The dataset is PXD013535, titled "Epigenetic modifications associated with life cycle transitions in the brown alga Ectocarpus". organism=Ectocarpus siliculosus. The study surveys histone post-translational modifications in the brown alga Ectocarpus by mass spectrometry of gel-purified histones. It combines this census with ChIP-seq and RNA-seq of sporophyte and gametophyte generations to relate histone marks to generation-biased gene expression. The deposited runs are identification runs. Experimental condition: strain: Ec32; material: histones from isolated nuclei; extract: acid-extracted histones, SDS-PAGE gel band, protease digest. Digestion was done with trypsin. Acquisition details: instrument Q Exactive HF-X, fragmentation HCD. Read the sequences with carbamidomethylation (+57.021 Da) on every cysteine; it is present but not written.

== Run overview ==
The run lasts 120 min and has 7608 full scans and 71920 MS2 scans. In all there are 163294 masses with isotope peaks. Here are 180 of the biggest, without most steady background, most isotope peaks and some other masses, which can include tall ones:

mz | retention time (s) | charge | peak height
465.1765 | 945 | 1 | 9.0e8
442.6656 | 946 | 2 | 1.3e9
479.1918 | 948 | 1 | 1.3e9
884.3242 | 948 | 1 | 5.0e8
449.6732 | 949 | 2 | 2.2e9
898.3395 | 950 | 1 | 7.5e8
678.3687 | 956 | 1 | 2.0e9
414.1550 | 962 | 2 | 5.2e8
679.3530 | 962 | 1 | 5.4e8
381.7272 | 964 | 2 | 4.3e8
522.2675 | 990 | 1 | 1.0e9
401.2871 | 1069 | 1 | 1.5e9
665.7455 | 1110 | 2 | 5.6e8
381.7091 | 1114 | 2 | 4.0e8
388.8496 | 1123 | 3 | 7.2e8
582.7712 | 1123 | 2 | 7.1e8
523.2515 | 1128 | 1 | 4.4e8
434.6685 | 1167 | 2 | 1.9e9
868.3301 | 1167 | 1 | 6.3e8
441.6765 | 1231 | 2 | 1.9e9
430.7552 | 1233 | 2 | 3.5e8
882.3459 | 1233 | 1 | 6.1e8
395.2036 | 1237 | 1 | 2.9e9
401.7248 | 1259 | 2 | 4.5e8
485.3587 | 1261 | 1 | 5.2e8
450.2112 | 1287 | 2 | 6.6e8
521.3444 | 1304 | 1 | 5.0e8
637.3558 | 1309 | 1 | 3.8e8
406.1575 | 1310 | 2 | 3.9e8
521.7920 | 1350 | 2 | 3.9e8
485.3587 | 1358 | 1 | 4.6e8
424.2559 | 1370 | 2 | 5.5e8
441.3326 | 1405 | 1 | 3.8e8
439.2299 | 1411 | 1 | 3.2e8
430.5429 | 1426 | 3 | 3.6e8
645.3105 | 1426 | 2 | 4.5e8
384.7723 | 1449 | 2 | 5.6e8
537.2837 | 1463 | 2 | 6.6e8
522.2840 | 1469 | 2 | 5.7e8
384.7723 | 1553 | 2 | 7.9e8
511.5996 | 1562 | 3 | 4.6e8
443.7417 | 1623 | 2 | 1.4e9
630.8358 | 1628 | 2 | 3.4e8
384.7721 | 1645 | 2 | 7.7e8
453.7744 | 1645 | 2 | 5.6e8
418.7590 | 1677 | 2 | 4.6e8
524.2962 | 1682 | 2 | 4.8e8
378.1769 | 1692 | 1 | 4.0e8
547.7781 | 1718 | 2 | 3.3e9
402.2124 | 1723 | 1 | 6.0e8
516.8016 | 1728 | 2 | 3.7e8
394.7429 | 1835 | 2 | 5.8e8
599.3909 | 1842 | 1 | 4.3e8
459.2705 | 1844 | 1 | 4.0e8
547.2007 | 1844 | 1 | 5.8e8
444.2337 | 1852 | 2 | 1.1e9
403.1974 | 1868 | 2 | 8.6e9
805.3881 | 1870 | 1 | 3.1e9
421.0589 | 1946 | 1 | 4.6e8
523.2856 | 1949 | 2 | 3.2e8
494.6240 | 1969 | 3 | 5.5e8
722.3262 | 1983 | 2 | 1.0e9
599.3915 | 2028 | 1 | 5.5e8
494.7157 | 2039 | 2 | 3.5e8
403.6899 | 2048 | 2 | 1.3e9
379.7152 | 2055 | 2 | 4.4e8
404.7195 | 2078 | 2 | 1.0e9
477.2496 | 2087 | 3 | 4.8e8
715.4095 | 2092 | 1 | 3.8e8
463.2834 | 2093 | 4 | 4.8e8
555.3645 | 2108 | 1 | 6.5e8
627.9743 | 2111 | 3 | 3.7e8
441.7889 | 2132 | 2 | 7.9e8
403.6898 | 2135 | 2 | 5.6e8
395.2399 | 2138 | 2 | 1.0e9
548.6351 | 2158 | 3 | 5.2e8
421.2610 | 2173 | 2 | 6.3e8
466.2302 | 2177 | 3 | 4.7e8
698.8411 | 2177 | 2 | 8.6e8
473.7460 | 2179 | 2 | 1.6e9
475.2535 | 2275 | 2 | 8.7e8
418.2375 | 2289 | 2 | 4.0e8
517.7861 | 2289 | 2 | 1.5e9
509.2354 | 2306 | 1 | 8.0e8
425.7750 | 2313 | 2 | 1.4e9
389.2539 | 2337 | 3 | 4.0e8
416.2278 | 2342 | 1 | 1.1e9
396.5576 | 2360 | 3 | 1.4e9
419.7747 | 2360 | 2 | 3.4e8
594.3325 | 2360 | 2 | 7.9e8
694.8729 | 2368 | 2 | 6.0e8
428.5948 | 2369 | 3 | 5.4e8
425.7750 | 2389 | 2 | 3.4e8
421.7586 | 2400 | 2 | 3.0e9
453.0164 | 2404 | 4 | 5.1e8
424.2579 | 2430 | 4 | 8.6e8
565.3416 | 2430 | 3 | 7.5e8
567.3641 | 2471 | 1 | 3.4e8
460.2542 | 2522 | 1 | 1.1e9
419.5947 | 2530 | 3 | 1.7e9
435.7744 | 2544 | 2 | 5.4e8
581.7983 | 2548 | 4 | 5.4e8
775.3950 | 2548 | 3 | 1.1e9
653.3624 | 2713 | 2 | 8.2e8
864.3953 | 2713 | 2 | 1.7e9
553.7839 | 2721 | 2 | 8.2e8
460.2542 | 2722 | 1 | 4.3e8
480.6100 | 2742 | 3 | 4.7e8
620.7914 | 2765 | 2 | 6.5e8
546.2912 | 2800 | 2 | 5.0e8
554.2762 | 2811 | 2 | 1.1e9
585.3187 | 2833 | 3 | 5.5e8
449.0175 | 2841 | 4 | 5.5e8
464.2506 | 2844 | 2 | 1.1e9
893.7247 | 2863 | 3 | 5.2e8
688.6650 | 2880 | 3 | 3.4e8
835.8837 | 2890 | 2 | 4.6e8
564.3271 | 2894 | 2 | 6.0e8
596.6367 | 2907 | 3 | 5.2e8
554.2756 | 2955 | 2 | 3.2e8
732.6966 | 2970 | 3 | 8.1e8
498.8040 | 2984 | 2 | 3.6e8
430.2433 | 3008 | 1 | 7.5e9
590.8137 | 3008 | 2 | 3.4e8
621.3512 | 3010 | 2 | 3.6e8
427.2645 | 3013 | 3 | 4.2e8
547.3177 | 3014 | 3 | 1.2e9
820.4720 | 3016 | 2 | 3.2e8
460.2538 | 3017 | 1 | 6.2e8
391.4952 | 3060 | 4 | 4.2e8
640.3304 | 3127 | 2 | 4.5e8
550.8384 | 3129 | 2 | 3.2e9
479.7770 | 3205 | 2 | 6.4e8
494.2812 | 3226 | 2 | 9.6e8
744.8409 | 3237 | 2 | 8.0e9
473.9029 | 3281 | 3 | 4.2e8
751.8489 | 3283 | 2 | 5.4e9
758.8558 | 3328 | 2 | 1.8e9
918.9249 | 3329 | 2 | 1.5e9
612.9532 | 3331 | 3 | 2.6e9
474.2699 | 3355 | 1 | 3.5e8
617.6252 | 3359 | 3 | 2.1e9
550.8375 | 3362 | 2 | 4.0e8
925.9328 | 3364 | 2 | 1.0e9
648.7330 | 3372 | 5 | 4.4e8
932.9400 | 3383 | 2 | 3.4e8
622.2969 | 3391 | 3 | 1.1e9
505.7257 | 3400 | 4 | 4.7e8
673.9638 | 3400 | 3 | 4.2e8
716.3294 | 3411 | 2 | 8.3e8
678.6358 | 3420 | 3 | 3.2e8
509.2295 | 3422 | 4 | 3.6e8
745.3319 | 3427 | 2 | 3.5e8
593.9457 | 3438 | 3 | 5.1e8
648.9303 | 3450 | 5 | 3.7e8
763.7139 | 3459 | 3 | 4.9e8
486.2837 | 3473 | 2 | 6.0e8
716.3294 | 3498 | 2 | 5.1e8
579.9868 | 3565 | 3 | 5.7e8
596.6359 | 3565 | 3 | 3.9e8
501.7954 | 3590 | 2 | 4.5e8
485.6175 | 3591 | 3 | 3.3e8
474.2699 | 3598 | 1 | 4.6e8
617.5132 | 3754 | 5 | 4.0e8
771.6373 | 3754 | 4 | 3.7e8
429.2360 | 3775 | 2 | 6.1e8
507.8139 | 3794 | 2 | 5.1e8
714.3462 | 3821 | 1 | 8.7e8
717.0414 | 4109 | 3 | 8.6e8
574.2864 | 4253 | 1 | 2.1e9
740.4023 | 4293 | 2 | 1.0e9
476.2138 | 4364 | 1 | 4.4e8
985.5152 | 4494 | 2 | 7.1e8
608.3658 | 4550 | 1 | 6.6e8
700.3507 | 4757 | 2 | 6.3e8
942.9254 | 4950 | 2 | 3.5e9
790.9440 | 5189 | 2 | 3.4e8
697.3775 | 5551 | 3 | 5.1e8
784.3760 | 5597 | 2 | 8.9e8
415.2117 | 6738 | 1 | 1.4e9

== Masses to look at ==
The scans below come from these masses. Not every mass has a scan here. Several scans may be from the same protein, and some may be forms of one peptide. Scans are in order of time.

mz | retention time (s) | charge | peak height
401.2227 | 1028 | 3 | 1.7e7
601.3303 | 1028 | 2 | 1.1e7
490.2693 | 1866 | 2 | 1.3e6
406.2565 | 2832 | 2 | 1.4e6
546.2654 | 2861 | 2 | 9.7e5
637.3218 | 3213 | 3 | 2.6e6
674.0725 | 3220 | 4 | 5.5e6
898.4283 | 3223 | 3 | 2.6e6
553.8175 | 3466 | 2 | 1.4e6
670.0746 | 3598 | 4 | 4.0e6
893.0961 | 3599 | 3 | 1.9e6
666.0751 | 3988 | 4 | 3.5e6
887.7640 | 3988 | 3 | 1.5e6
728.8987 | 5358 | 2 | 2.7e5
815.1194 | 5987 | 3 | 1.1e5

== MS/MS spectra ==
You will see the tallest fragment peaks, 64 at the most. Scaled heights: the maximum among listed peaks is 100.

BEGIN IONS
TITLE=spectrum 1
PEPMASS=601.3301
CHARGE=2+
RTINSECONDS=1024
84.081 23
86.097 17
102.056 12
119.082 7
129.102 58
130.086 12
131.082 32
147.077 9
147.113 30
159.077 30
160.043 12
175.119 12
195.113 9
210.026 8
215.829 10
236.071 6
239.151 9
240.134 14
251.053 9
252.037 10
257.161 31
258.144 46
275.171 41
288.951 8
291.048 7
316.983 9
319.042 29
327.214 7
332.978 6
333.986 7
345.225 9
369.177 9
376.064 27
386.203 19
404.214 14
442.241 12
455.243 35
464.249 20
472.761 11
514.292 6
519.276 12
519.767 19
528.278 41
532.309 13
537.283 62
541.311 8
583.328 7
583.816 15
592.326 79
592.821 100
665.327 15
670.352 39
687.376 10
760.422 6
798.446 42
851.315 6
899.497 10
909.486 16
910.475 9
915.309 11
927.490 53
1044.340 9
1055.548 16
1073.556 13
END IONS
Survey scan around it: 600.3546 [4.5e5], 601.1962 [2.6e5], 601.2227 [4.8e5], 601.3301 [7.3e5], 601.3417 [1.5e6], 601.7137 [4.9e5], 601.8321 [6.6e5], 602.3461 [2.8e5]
Ranking:
  IGRDVEKEQK - confident
Source protein: Glutamine synthetase (Esi_0188_0004, D7FPA6)
Peak annotations: imm K-NH3 at 84.081, imm L/I at 86.097, imm E at 102.056, y1-H2O at 129.102, y1-NH3 at 130.086, y1 at 147.113, y2-H2O at 257.161, y2-NH3 at 258.144, y2 at 275.171, b3 at 327.214, y3-H2O at 386.203, y3 at 404.214, b4 at 442.241, b8-H2O++ at 455.243, b8++ at 464.249, b9-H2O++ at 519.276, b9-NH3++ at 519.767, b9++ at 528.278, y4 at 532.309, b5 at 541.311, prec-H2O++ at 592.326, prec-NH3++ at 592.821, b6 at 670.352, y6 at 760.422, b7 at 798.446, a8 at 899.497, b8-H2O at 909.486, b8 at 927.490, b9 at 1055.548

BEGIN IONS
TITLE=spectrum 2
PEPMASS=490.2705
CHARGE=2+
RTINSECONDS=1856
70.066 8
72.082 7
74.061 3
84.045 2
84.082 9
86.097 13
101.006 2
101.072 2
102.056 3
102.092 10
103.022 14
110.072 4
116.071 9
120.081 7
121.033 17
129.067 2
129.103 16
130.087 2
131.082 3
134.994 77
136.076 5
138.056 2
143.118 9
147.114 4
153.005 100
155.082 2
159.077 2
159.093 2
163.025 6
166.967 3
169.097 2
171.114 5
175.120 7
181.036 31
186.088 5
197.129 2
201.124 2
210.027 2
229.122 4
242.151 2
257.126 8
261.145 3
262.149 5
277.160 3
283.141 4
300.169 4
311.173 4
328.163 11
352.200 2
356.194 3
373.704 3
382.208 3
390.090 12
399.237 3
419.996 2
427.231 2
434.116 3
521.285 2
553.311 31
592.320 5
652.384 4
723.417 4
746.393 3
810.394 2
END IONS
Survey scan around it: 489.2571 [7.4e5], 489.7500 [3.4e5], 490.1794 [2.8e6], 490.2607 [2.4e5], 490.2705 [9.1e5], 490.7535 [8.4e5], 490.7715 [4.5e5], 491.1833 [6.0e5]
Ranking:
  AGGAAVPSPPR - confident
Source protein: polyribonucleotide nucleotidyltransferase (Esi_0181_0016, D8LGU0)
Peak annotations: imm P at 70.066, imm V at 72.082, a2 at 101.072, b2 at 129.067, y1 at 175.120, b3 at 186.088, b4 at 257.126, y5++ at 277.160, a5 at 300.169, b5 at 328.163, y3-NH3 at 352.200, a6 at 399.237, b6 at 427.231, y5 at 553.311, y6 at 652.384, y7 at 723.417
Probably co-isolated: AVAM[+15.9949]AFQAR (2+, m/z 490.75): b2 at 171.114, b3 at 242.151, y4 at 521.285, y5 at 592.320, y7 at 810.394

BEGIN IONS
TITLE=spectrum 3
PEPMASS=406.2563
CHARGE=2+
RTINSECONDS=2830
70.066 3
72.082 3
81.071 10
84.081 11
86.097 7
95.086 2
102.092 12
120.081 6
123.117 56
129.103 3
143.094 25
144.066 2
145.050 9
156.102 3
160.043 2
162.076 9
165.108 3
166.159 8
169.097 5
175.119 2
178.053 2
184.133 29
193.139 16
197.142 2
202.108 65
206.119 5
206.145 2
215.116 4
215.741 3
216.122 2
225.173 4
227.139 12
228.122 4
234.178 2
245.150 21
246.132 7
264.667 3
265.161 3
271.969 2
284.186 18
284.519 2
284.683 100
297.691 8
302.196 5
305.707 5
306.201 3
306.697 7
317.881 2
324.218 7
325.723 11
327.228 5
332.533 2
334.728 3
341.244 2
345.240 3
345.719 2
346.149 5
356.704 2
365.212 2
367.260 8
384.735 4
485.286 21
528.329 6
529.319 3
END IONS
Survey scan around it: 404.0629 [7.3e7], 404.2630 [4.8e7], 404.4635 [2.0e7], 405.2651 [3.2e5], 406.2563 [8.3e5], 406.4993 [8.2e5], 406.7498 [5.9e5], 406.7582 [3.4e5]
Ranking: unassigned

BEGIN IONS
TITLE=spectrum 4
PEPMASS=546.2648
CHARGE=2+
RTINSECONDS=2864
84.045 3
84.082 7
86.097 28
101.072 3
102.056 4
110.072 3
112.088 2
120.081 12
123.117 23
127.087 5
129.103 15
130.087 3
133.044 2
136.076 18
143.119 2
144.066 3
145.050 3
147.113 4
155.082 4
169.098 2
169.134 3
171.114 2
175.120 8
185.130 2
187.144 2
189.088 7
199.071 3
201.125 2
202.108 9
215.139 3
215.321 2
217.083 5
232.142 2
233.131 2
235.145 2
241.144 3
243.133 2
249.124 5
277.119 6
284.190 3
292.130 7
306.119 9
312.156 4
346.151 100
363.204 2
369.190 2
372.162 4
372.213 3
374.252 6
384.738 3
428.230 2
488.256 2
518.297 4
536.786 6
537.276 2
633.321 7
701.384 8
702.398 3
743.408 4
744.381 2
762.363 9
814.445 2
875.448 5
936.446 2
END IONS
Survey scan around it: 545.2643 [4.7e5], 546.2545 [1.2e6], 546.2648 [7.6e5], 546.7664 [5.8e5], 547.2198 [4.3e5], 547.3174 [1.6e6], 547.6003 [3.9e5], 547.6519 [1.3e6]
Ranking:
  SEVEETLER - fairly confident
Source protein: Roadblock/LAMTOR2 domain-containing protein (Esi_0308_0014, D7FWL6)
Peak annotations: imm E-H2O at 84.045, imm L/I at 86.097, imm E at 102.056, imm R-NH3 at 112.088, y1 at 175.120, a2 at 189.088, b2-H2O at 199.071, b2 at 217.083, y4 at 518.297, y7 at 875.448

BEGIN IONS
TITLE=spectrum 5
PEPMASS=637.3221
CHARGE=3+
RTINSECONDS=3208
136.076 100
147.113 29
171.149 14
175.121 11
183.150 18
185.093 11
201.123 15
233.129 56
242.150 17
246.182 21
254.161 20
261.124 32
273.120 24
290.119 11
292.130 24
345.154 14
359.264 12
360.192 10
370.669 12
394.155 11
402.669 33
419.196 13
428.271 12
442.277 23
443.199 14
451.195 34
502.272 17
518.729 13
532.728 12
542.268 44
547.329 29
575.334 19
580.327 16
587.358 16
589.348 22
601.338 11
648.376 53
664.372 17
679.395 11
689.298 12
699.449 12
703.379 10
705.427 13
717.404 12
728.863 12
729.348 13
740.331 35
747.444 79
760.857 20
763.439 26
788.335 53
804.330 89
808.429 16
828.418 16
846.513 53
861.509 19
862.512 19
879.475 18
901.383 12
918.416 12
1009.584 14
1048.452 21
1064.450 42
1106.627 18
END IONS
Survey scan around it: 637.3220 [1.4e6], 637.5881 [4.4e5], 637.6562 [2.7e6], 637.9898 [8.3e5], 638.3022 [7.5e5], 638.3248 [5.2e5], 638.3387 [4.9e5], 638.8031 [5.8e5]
Ranking:
  RPSSNM[+15.9949]DPYVVTGMIVK - confident
Source protein: Glutamine synthetase (Esi_0188_0004, D7FPA6)
Peak annotations: imm Y at 136.076, y1 at 147.113, int. PS at 185.093, int. VT at 201.123, int. PY-CO at 233.129, y2 at 246.182, b2 at 254.161, int. PY at 261.124, int. TGM at 290.119, b6++ at 345.154, y3 at 359.264, int. PYV at 360.192, b7-NH3++ at 394.155, b7++ at 402.669, b8++ at 451.195, b9++ at 532.728, b5 at 542.268, y5 at 547.329, y6 at 648.376, b6 at 689.298, b7-CH4SO at 740.331, y7 at 747.444, b7 at 804.330, y8 at 846.513, b8 at 901.383, y9 at 1009.584, b9 at 1064.450, y10 at 1106.627

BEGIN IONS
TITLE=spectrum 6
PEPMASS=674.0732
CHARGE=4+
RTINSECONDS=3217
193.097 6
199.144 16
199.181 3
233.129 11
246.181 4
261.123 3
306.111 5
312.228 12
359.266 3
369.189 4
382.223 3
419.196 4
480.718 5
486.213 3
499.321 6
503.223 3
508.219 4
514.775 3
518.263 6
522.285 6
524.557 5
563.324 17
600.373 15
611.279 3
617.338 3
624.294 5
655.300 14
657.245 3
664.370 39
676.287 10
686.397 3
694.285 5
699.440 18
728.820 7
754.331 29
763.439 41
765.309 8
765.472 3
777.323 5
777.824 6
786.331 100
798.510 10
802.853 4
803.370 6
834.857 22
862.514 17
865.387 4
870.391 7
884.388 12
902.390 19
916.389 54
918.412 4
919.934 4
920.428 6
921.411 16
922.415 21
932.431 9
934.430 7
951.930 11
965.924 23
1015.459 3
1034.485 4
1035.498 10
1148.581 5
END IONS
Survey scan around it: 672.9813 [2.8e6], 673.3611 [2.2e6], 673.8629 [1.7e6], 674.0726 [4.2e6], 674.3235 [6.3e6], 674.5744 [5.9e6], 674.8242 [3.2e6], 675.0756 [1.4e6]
Ranking:
  GYFEDRRPSSNM[+15.9949]DPYVVTGM[+15.9949]IVK - fairly confident
Source protein: Glutamine synthetase (Esi_0188_0004, D7FPA6)
Peak annotations: a2 at 193.097, int. PY-CO at 233.129, y2 at 246.181, int. PY at 261.123, int. TGM[+15.9949] at 306.111, y3 at 359.266, y7++ at 382.223, int. TGM[+15.9949]I at 419.196, b12+++ at 486.213, y5-CH4SO at 499.321, b13+++ at 524.557, y5 at 563.324, y6-CH4SO at 600.373, b11++ at 655.300, y6 at 664.370, y7-CH4SO at 699.440, b12++ at 728.820, y7 at 763.439, b13-H2O++ at 777.323, b13-NH3++ at 777.824, b13++ at 786.331, y8-CH4SO at 798.510, b14++ at 834.857, y8 at 862.514, b15++ at 916.389, b16++ at 965.924, b17++ at 1015.459
Probably co-isolated: VVLIGVAADSGCGK (2+, m/z 673.36): b2 at 199.144, b3 at 312.228, y5 at 508.219, y7 at 694.285, y10 at 921.411

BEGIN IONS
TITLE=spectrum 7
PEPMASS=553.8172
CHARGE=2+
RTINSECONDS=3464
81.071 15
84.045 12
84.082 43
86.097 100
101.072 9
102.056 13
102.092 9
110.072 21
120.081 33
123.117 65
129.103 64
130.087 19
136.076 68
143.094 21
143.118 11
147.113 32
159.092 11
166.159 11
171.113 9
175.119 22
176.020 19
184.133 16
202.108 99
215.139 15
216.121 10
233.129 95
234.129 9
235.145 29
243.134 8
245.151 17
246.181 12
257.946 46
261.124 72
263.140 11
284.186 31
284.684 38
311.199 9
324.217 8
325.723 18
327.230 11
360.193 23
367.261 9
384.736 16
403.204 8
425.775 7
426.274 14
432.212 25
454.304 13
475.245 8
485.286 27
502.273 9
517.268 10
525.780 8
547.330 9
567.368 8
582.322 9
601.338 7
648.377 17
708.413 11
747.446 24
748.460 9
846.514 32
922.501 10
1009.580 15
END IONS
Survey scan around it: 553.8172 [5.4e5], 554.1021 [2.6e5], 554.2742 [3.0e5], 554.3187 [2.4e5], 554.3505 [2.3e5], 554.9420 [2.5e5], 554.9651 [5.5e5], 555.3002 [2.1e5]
Relative to scan 5, this peptide measures about 803.32 Da lighter. Shared peaks include that scan's y1, y2, y5, y6, y7, y8 and y9. Moved by the same mass: that scan's b9 to 261.124 (b2 here).
Ranking:
  PYVVTGMIVK - confident
Source protein: Glutamine synthetase (Esi_0188_0004, D7FPA6)
Peak annotations: imm K-NH3 at 84.082, imm L/I at 86.097, y1-H2O at 129.103, y1-NH3 at 130.087, imm Y at 136.076, y1 at 147.113, a2 at 233.129, y2 at 246.181, b2 at 261.124, b3 at 360.193, int. TGMI at 403.204, y5 at 547.330, y6 at 648.377, y7 at 747.446, y8 at 846.514, y9 at 1009.580

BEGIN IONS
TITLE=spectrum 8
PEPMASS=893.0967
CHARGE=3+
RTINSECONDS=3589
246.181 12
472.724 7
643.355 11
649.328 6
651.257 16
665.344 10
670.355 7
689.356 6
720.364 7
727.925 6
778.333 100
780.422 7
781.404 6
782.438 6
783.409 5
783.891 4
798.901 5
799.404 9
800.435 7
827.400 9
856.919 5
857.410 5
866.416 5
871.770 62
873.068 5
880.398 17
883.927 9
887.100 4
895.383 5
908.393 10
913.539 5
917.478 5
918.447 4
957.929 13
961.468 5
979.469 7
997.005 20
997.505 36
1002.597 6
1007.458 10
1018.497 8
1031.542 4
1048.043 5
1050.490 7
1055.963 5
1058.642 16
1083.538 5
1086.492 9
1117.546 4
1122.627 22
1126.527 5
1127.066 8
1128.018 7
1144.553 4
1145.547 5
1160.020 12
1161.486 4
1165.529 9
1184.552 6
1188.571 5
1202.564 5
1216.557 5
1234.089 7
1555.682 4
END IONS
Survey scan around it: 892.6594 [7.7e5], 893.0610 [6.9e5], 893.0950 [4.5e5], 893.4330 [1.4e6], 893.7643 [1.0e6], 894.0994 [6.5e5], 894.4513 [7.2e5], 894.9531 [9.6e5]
Against scan 6, the neutral mass is about 16.00 Da lighter. Recurring here: that scan's y2. Moved by the same mass, divided by the ion's charge: that scan's b13++ to 778.333, b15++ to 908.393, b16++ to 957.929, b17++ to 1007.458.
Ranking:
  GYFEDRRPSSNMDPYVVTGM[+15.9949]IVK - fairly confident
Source protein: Glutamine synthetase (Esi_0188_0004, D7FPA6)
Peak annotations: y2 at 246.181, b13++ at 778.333, prec-CH4SO+++ at 871.770, prec-H2O+++ at 887.100, b15++ at 908.393, b16++ at 957.929, b17++ at 1007.458, b19++ at 1086.492, y10 at 1122.627, b20++ at 1160.020, b21++ at 1216.557, b13 at 1555.682

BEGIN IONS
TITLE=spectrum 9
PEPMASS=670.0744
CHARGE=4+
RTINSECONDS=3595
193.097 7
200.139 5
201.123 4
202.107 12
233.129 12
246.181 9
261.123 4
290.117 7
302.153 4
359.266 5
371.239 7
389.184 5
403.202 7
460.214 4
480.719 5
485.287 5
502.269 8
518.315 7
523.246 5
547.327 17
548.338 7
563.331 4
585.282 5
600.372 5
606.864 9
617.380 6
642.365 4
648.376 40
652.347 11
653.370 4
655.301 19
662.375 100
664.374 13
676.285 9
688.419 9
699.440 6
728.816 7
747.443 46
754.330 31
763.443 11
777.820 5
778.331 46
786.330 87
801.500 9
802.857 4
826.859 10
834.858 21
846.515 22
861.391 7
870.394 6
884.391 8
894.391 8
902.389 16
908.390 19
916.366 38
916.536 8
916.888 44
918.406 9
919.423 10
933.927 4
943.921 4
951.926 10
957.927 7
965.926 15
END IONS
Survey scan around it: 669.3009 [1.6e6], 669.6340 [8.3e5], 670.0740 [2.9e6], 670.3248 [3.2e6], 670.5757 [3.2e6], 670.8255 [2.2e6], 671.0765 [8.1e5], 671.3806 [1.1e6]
Relative to scan 6, this peptide measures about 16.00 Da lighter. Recurring here: that scan's b11++, b12++, b13++, b14++, b16++, y2 and y3. Moved by the same mass: scan 6's y5 to 547.327, y6 to 648.376, y7 to 747.443, y8 to 846.515.
Ranking:
  GYFEDRRPSSNM[+15.9949]DPYVVTGMIVK - fairly confident
Source protein: Glutamine synthetase (Esi_0188_0004, D7FPA6)
Peak annotations: a2 at 193.097, y2 at 246.181, int. TGM at 290.117, int. GMI at 302.153, y3 at 359.266, int. VTGM at 389.184, int. TGMI at 403.202, y5 at 547.327, y6 at 648.376, b11++ at 655.301, b12++ at 728.816, y7 at 747.443, b13-NH3++ at 777.820, b13++ at 786.330, b14++ at 834.858, y8 at 846.515, b16++ at 965.926

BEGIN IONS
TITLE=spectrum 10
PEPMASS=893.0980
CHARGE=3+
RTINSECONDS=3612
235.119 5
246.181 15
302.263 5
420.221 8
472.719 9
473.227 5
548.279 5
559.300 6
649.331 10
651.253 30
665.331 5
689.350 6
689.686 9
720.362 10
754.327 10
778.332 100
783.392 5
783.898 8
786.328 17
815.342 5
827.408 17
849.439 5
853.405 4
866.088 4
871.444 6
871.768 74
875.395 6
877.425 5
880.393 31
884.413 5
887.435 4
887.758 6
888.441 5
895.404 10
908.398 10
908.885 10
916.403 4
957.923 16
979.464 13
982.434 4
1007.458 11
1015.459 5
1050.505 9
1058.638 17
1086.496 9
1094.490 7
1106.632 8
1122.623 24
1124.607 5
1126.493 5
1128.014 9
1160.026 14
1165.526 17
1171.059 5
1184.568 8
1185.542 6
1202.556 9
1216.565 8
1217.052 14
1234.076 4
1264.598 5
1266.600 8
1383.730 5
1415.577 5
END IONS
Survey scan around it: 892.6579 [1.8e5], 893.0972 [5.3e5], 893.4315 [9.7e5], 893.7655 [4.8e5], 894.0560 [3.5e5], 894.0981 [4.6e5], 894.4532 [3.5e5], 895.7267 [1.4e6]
Same precursor as scan 8 and at about the same time. Recurring here: that scan's b15++, b16++, b17++, b19++, b20++, b21++, y2 and y10.
Ranking:
  GYFEDRRPSSNMDPYVVTGM[+15.9949]IVK - fairly confident
Source protein: Glutamine synthetase (Esi_0188_0004, D7FPA6)
Peak annotations: y2 at 246.181, b13++ at 778.332, prec-CH4SO+++ at 871.768, y16++ at 877.425, prec-NH3+++ at 887.435, b15++ at 908.398, b16++ at 957.923, b17++ at 1007.458, b19++ at 1086.496, y10 at 1122.623, b20++ at 1160.026, b21++ at 1216.565

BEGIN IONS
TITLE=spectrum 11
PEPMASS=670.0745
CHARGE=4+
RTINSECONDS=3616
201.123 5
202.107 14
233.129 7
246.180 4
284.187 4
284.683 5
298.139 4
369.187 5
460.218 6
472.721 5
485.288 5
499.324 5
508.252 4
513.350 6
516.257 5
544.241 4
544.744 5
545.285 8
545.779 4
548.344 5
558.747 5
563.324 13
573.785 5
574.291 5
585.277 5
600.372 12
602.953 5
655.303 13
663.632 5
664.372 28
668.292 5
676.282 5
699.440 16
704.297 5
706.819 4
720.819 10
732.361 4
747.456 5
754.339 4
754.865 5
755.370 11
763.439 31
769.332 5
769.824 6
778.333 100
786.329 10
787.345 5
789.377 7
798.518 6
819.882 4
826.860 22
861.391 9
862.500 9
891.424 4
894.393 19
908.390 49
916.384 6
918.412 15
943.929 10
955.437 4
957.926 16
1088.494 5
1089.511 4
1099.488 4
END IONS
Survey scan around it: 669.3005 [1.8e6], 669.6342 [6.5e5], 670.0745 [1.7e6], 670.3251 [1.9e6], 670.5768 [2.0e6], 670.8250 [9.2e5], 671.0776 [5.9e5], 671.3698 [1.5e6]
Same neutral mass as scan 8, in a different charge state and at about the same time. The peaks in common include that scan's b13++, b15++, b16++ and y2.
Ranking:
  GYFEDRRPSSNMDPYVVTGM[+15.9949]IVK - fairly confident
Source protein: Glutamine synthetase (Esi_0188_0004, D7FPA6)
Peak annotations: int. VT at 201.123, y2 at 246.180, y5-CH4SO at 499.324, y5 at 563.324, y6-CH4SO at 600.372, b11++ at 655.303, y6 at 664.372, y7-CH4SO at 699.440, b12++ at 720.819, y7 at 763.439, b13-H2O++ at 769.332, b13-NH3++ at 769.824, b13++ at 778.333, b14++ at 826.860, y8 at 862.500, b15++ at 908.390, b16++ at 957.926

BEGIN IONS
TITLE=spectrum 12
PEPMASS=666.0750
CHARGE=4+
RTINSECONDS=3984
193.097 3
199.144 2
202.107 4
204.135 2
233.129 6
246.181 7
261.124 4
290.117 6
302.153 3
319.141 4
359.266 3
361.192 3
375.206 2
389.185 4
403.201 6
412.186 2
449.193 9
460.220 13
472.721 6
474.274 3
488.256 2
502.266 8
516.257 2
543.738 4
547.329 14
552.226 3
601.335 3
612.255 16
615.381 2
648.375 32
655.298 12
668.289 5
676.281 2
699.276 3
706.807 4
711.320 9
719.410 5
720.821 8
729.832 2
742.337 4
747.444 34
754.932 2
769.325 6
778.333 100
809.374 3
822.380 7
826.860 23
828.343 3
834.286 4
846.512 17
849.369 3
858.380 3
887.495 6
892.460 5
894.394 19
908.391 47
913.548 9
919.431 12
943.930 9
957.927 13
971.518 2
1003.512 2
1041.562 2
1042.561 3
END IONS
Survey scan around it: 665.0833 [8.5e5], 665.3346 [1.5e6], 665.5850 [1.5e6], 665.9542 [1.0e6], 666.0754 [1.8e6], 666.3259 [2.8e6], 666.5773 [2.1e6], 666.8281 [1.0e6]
Against scan 8, this peptide measures about 16.00 Da lighter. The peaks in common include that scan's b13++, b15++, b16++ and y2.
Ranking:
  GYFEDRRPSSNMDPYVVTGMIVK - fairly confident
Source protein: Glutamine synthetase (Esi_0188_0004, D7FPA6)
Peak annotations: a2 at 193.097, int. VV at 199.144, int. PY-CO at 233.129, y2 at 246.181, int. PY at 261.124, int. TGM at 290.117, int. GMI at 302.153, y3 at 359.266, int. VTGM at 389.185, int. TGMI at 403.201, y5 at 547.329, y6 at 648.375, b11++ at 655.298, b12++ at 720.821, y7 at 747.444, b13-H2O++ at 769.325, b13++ at 778.333, b14++ at 826.860, y8 at 846.512, b15++ at 908.391, b16++ at 957.927

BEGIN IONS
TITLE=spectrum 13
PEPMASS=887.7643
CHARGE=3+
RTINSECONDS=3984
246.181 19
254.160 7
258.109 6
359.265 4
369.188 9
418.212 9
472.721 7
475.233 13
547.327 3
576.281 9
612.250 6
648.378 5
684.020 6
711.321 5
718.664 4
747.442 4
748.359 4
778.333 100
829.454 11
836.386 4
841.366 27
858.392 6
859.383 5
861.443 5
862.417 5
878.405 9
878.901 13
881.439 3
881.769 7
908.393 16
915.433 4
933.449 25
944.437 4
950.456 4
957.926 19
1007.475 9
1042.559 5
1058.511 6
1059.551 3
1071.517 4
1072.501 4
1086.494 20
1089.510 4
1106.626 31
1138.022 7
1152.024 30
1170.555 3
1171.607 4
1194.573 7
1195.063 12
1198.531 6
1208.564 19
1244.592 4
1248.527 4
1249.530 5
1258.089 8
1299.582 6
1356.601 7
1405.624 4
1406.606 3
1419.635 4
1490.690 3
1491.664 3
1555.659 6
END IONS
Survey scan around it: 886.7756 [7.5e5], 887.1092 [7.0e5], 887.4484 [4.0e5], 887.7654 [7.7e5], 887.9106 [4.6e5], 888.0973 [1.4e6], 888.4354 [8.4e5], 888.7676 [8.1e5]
The same neutral mass as scan 12, at another charge and at about the same time. The peaks in common include scan 12's b13++, b15++, b16++, y2, y3, y5, y6 and y7.
Ranking:
  GYFEDRRPSSNMDPYVVTGMIVK - fairly confident
Source protein: Glutamine synthetase (Esi_0188_0004, D7FPA6)
Peak annotations: y2 at 246.181, int. RP at 254.160, y3 at 359.265, y5 at 547.327, y6 at 648.378, y7 at 747.442, b13++ at 778.333, prec-H2O+++ at 881.769, b15++ at 908.393, b16++ at 957.926, b19++ at 1086.494, y10 at 1106.626, b20++ at 1152.024, b21++ at 1208.564, b22++ at 1258.089, b13 at 1555.659

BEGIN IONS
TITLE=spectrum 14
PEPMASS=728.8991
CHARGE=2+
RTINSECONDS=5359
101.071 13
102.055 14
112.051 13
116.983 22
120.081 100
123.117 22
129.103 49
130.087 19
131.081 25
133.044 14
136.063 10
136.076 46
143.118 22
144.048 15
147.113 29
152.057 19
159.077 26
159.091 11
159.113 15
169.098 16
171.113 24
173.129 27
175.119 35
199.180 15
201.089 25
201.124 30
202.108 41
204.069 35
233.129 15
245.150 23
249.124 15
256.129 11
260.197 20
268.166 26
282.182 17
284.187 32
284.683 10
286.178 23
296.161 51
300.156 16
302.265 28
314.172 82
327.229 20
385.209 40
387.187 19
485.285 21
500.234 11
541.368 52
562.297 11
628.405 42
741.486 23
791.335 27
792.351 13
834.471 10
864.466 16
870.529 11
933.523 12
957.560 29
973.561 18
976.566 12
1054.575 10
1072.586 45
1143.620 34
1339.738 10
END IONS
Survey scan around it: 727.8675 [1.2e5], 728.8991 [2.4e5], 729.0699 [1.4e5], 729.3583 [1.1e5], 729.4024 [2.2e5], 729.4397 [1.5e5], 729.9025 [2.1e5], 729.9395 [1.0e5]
Ranking:
  [+42.0106]-ASLADSELSPALLK - confident
Source protein: BRO1 domain-containing protein (Esi_0262_0036, D7FU11)
Peak annotations: imm E at 102.055, y1-H2O at 129.103, y1-NH3 at 130.087, y1 at 147.113, b2 at 201.089, int. SPA at 256.129, y2 at 260.197, int. PAL at 282.182, a3 at 286.178, b3-H2O at 296.161, int. LAD at 300.156, b3 at 314.172, b4 at 385.209, int. SLAD at 387.187, b5 at 500.234, y5 at 541.368, y6 at 628.405, y7 at 741.486, y8 at 870.529, y9 at 957.560, y10-H2O at 1054.575, y10 at 1072.586, y11 at 1143.620

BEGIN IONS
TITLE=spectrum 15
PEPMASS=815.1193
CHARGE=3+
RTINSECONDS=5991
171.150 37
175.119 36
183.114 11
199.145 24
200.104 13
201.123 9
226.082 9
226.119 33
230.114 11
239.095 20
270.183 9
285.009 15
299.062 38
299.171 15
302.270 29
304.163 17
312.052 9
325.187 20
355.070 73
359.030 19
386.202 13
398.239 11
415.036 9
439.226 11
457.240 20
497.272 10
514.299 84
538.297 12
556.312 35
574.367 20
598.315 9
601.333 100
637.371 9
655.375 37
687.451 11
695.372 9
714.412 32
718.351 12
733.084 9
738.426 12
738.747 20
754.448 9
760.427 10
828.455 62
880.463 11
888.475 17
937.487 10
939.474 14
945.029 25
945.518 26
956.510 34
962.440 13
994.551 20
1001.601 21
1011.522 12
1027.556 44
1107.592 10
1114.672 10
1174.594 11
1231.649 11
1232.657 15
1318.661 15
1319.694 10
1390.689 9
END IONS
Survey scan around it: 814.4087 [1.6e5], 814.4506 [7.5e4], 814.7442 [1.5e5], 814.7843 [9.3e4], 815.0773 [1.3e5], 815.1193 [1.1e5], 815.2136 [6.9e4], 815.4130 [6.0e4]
Ranking: no peptide assigned

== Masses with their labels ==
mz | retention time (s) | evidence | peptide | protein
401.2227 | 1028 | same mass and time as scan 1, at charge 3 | IGRDVEKEQK | Glutamine synthetase (D7FPA6)
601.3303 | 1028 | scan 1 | IGRDVEKEQK | Glutamine synthetase (D7FPA6)
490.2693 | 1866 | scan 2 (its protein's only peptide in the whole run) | AGGAAVPSPPR | polyribonucleotide nucleotidyltransferase (D8LGU0) (rests on one peptide)
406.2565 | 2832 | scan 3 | unlabelled | -
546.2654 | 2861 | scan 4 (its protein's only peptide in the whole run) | SEVEETLER | Roadblock/LAMTOR2 domain-containing protein (D7FWL6) (rests on one peptide)
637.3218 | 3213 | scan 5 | RPSSNM[+15.9949]DPYVVTGMIVK | Glutamine synthetase (D7FPA6)
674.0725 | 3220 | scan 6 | GYFEDRRPSSNM[+15.9949]DPYVVTGM[+15.9949]IVK | Glutamine synthetase (D7FPA6)
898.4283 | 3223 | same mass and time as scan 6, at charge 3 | GYFEDRRPSSNM[+15.9949]DPYVVTGM[+15.9949]IVK | Glutamine synthetase (D7FPA6)
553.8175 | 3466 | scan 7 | PYVVTGMIVK | Glutamine synthetase (D7FPA6)
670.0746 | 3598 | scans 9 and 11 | GYFEDRRPSSNM[+15.9949]DPYVVTGMIVK | Glutamine synthetase (D7FPA6)
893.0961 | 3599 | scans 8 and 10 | GYFEDRRPSSNMDPYVVTGM[+15.9949]IVK | Glutamine synthetase (D7FPA6)
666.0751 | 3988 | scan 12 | GYFEDRRPSSNMDPYVVTGMIVK | Glutamine synthetase (D7FPA6)
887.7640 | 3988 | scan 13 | GYFEDRRPSSNMDPYVVTGMIVK | Glutamine synthetase (D7FPA6)
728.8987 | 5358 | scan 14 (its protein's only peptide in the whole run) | [+42.0106]-ASLADSELSPALLK | BRO1 domain-containing protein (D7FU11) (rests on one peptide)
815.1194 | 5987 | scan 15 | unlabelled | -

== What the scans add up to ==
- Scans 1, 5, 6, 7, 8, 9, 10, 11, 12 and 13: 4 peptides of Glutamine synthetase (Esi_0188_0004, D7FPA6). These scans cover residues 327-359 of its 363 residues.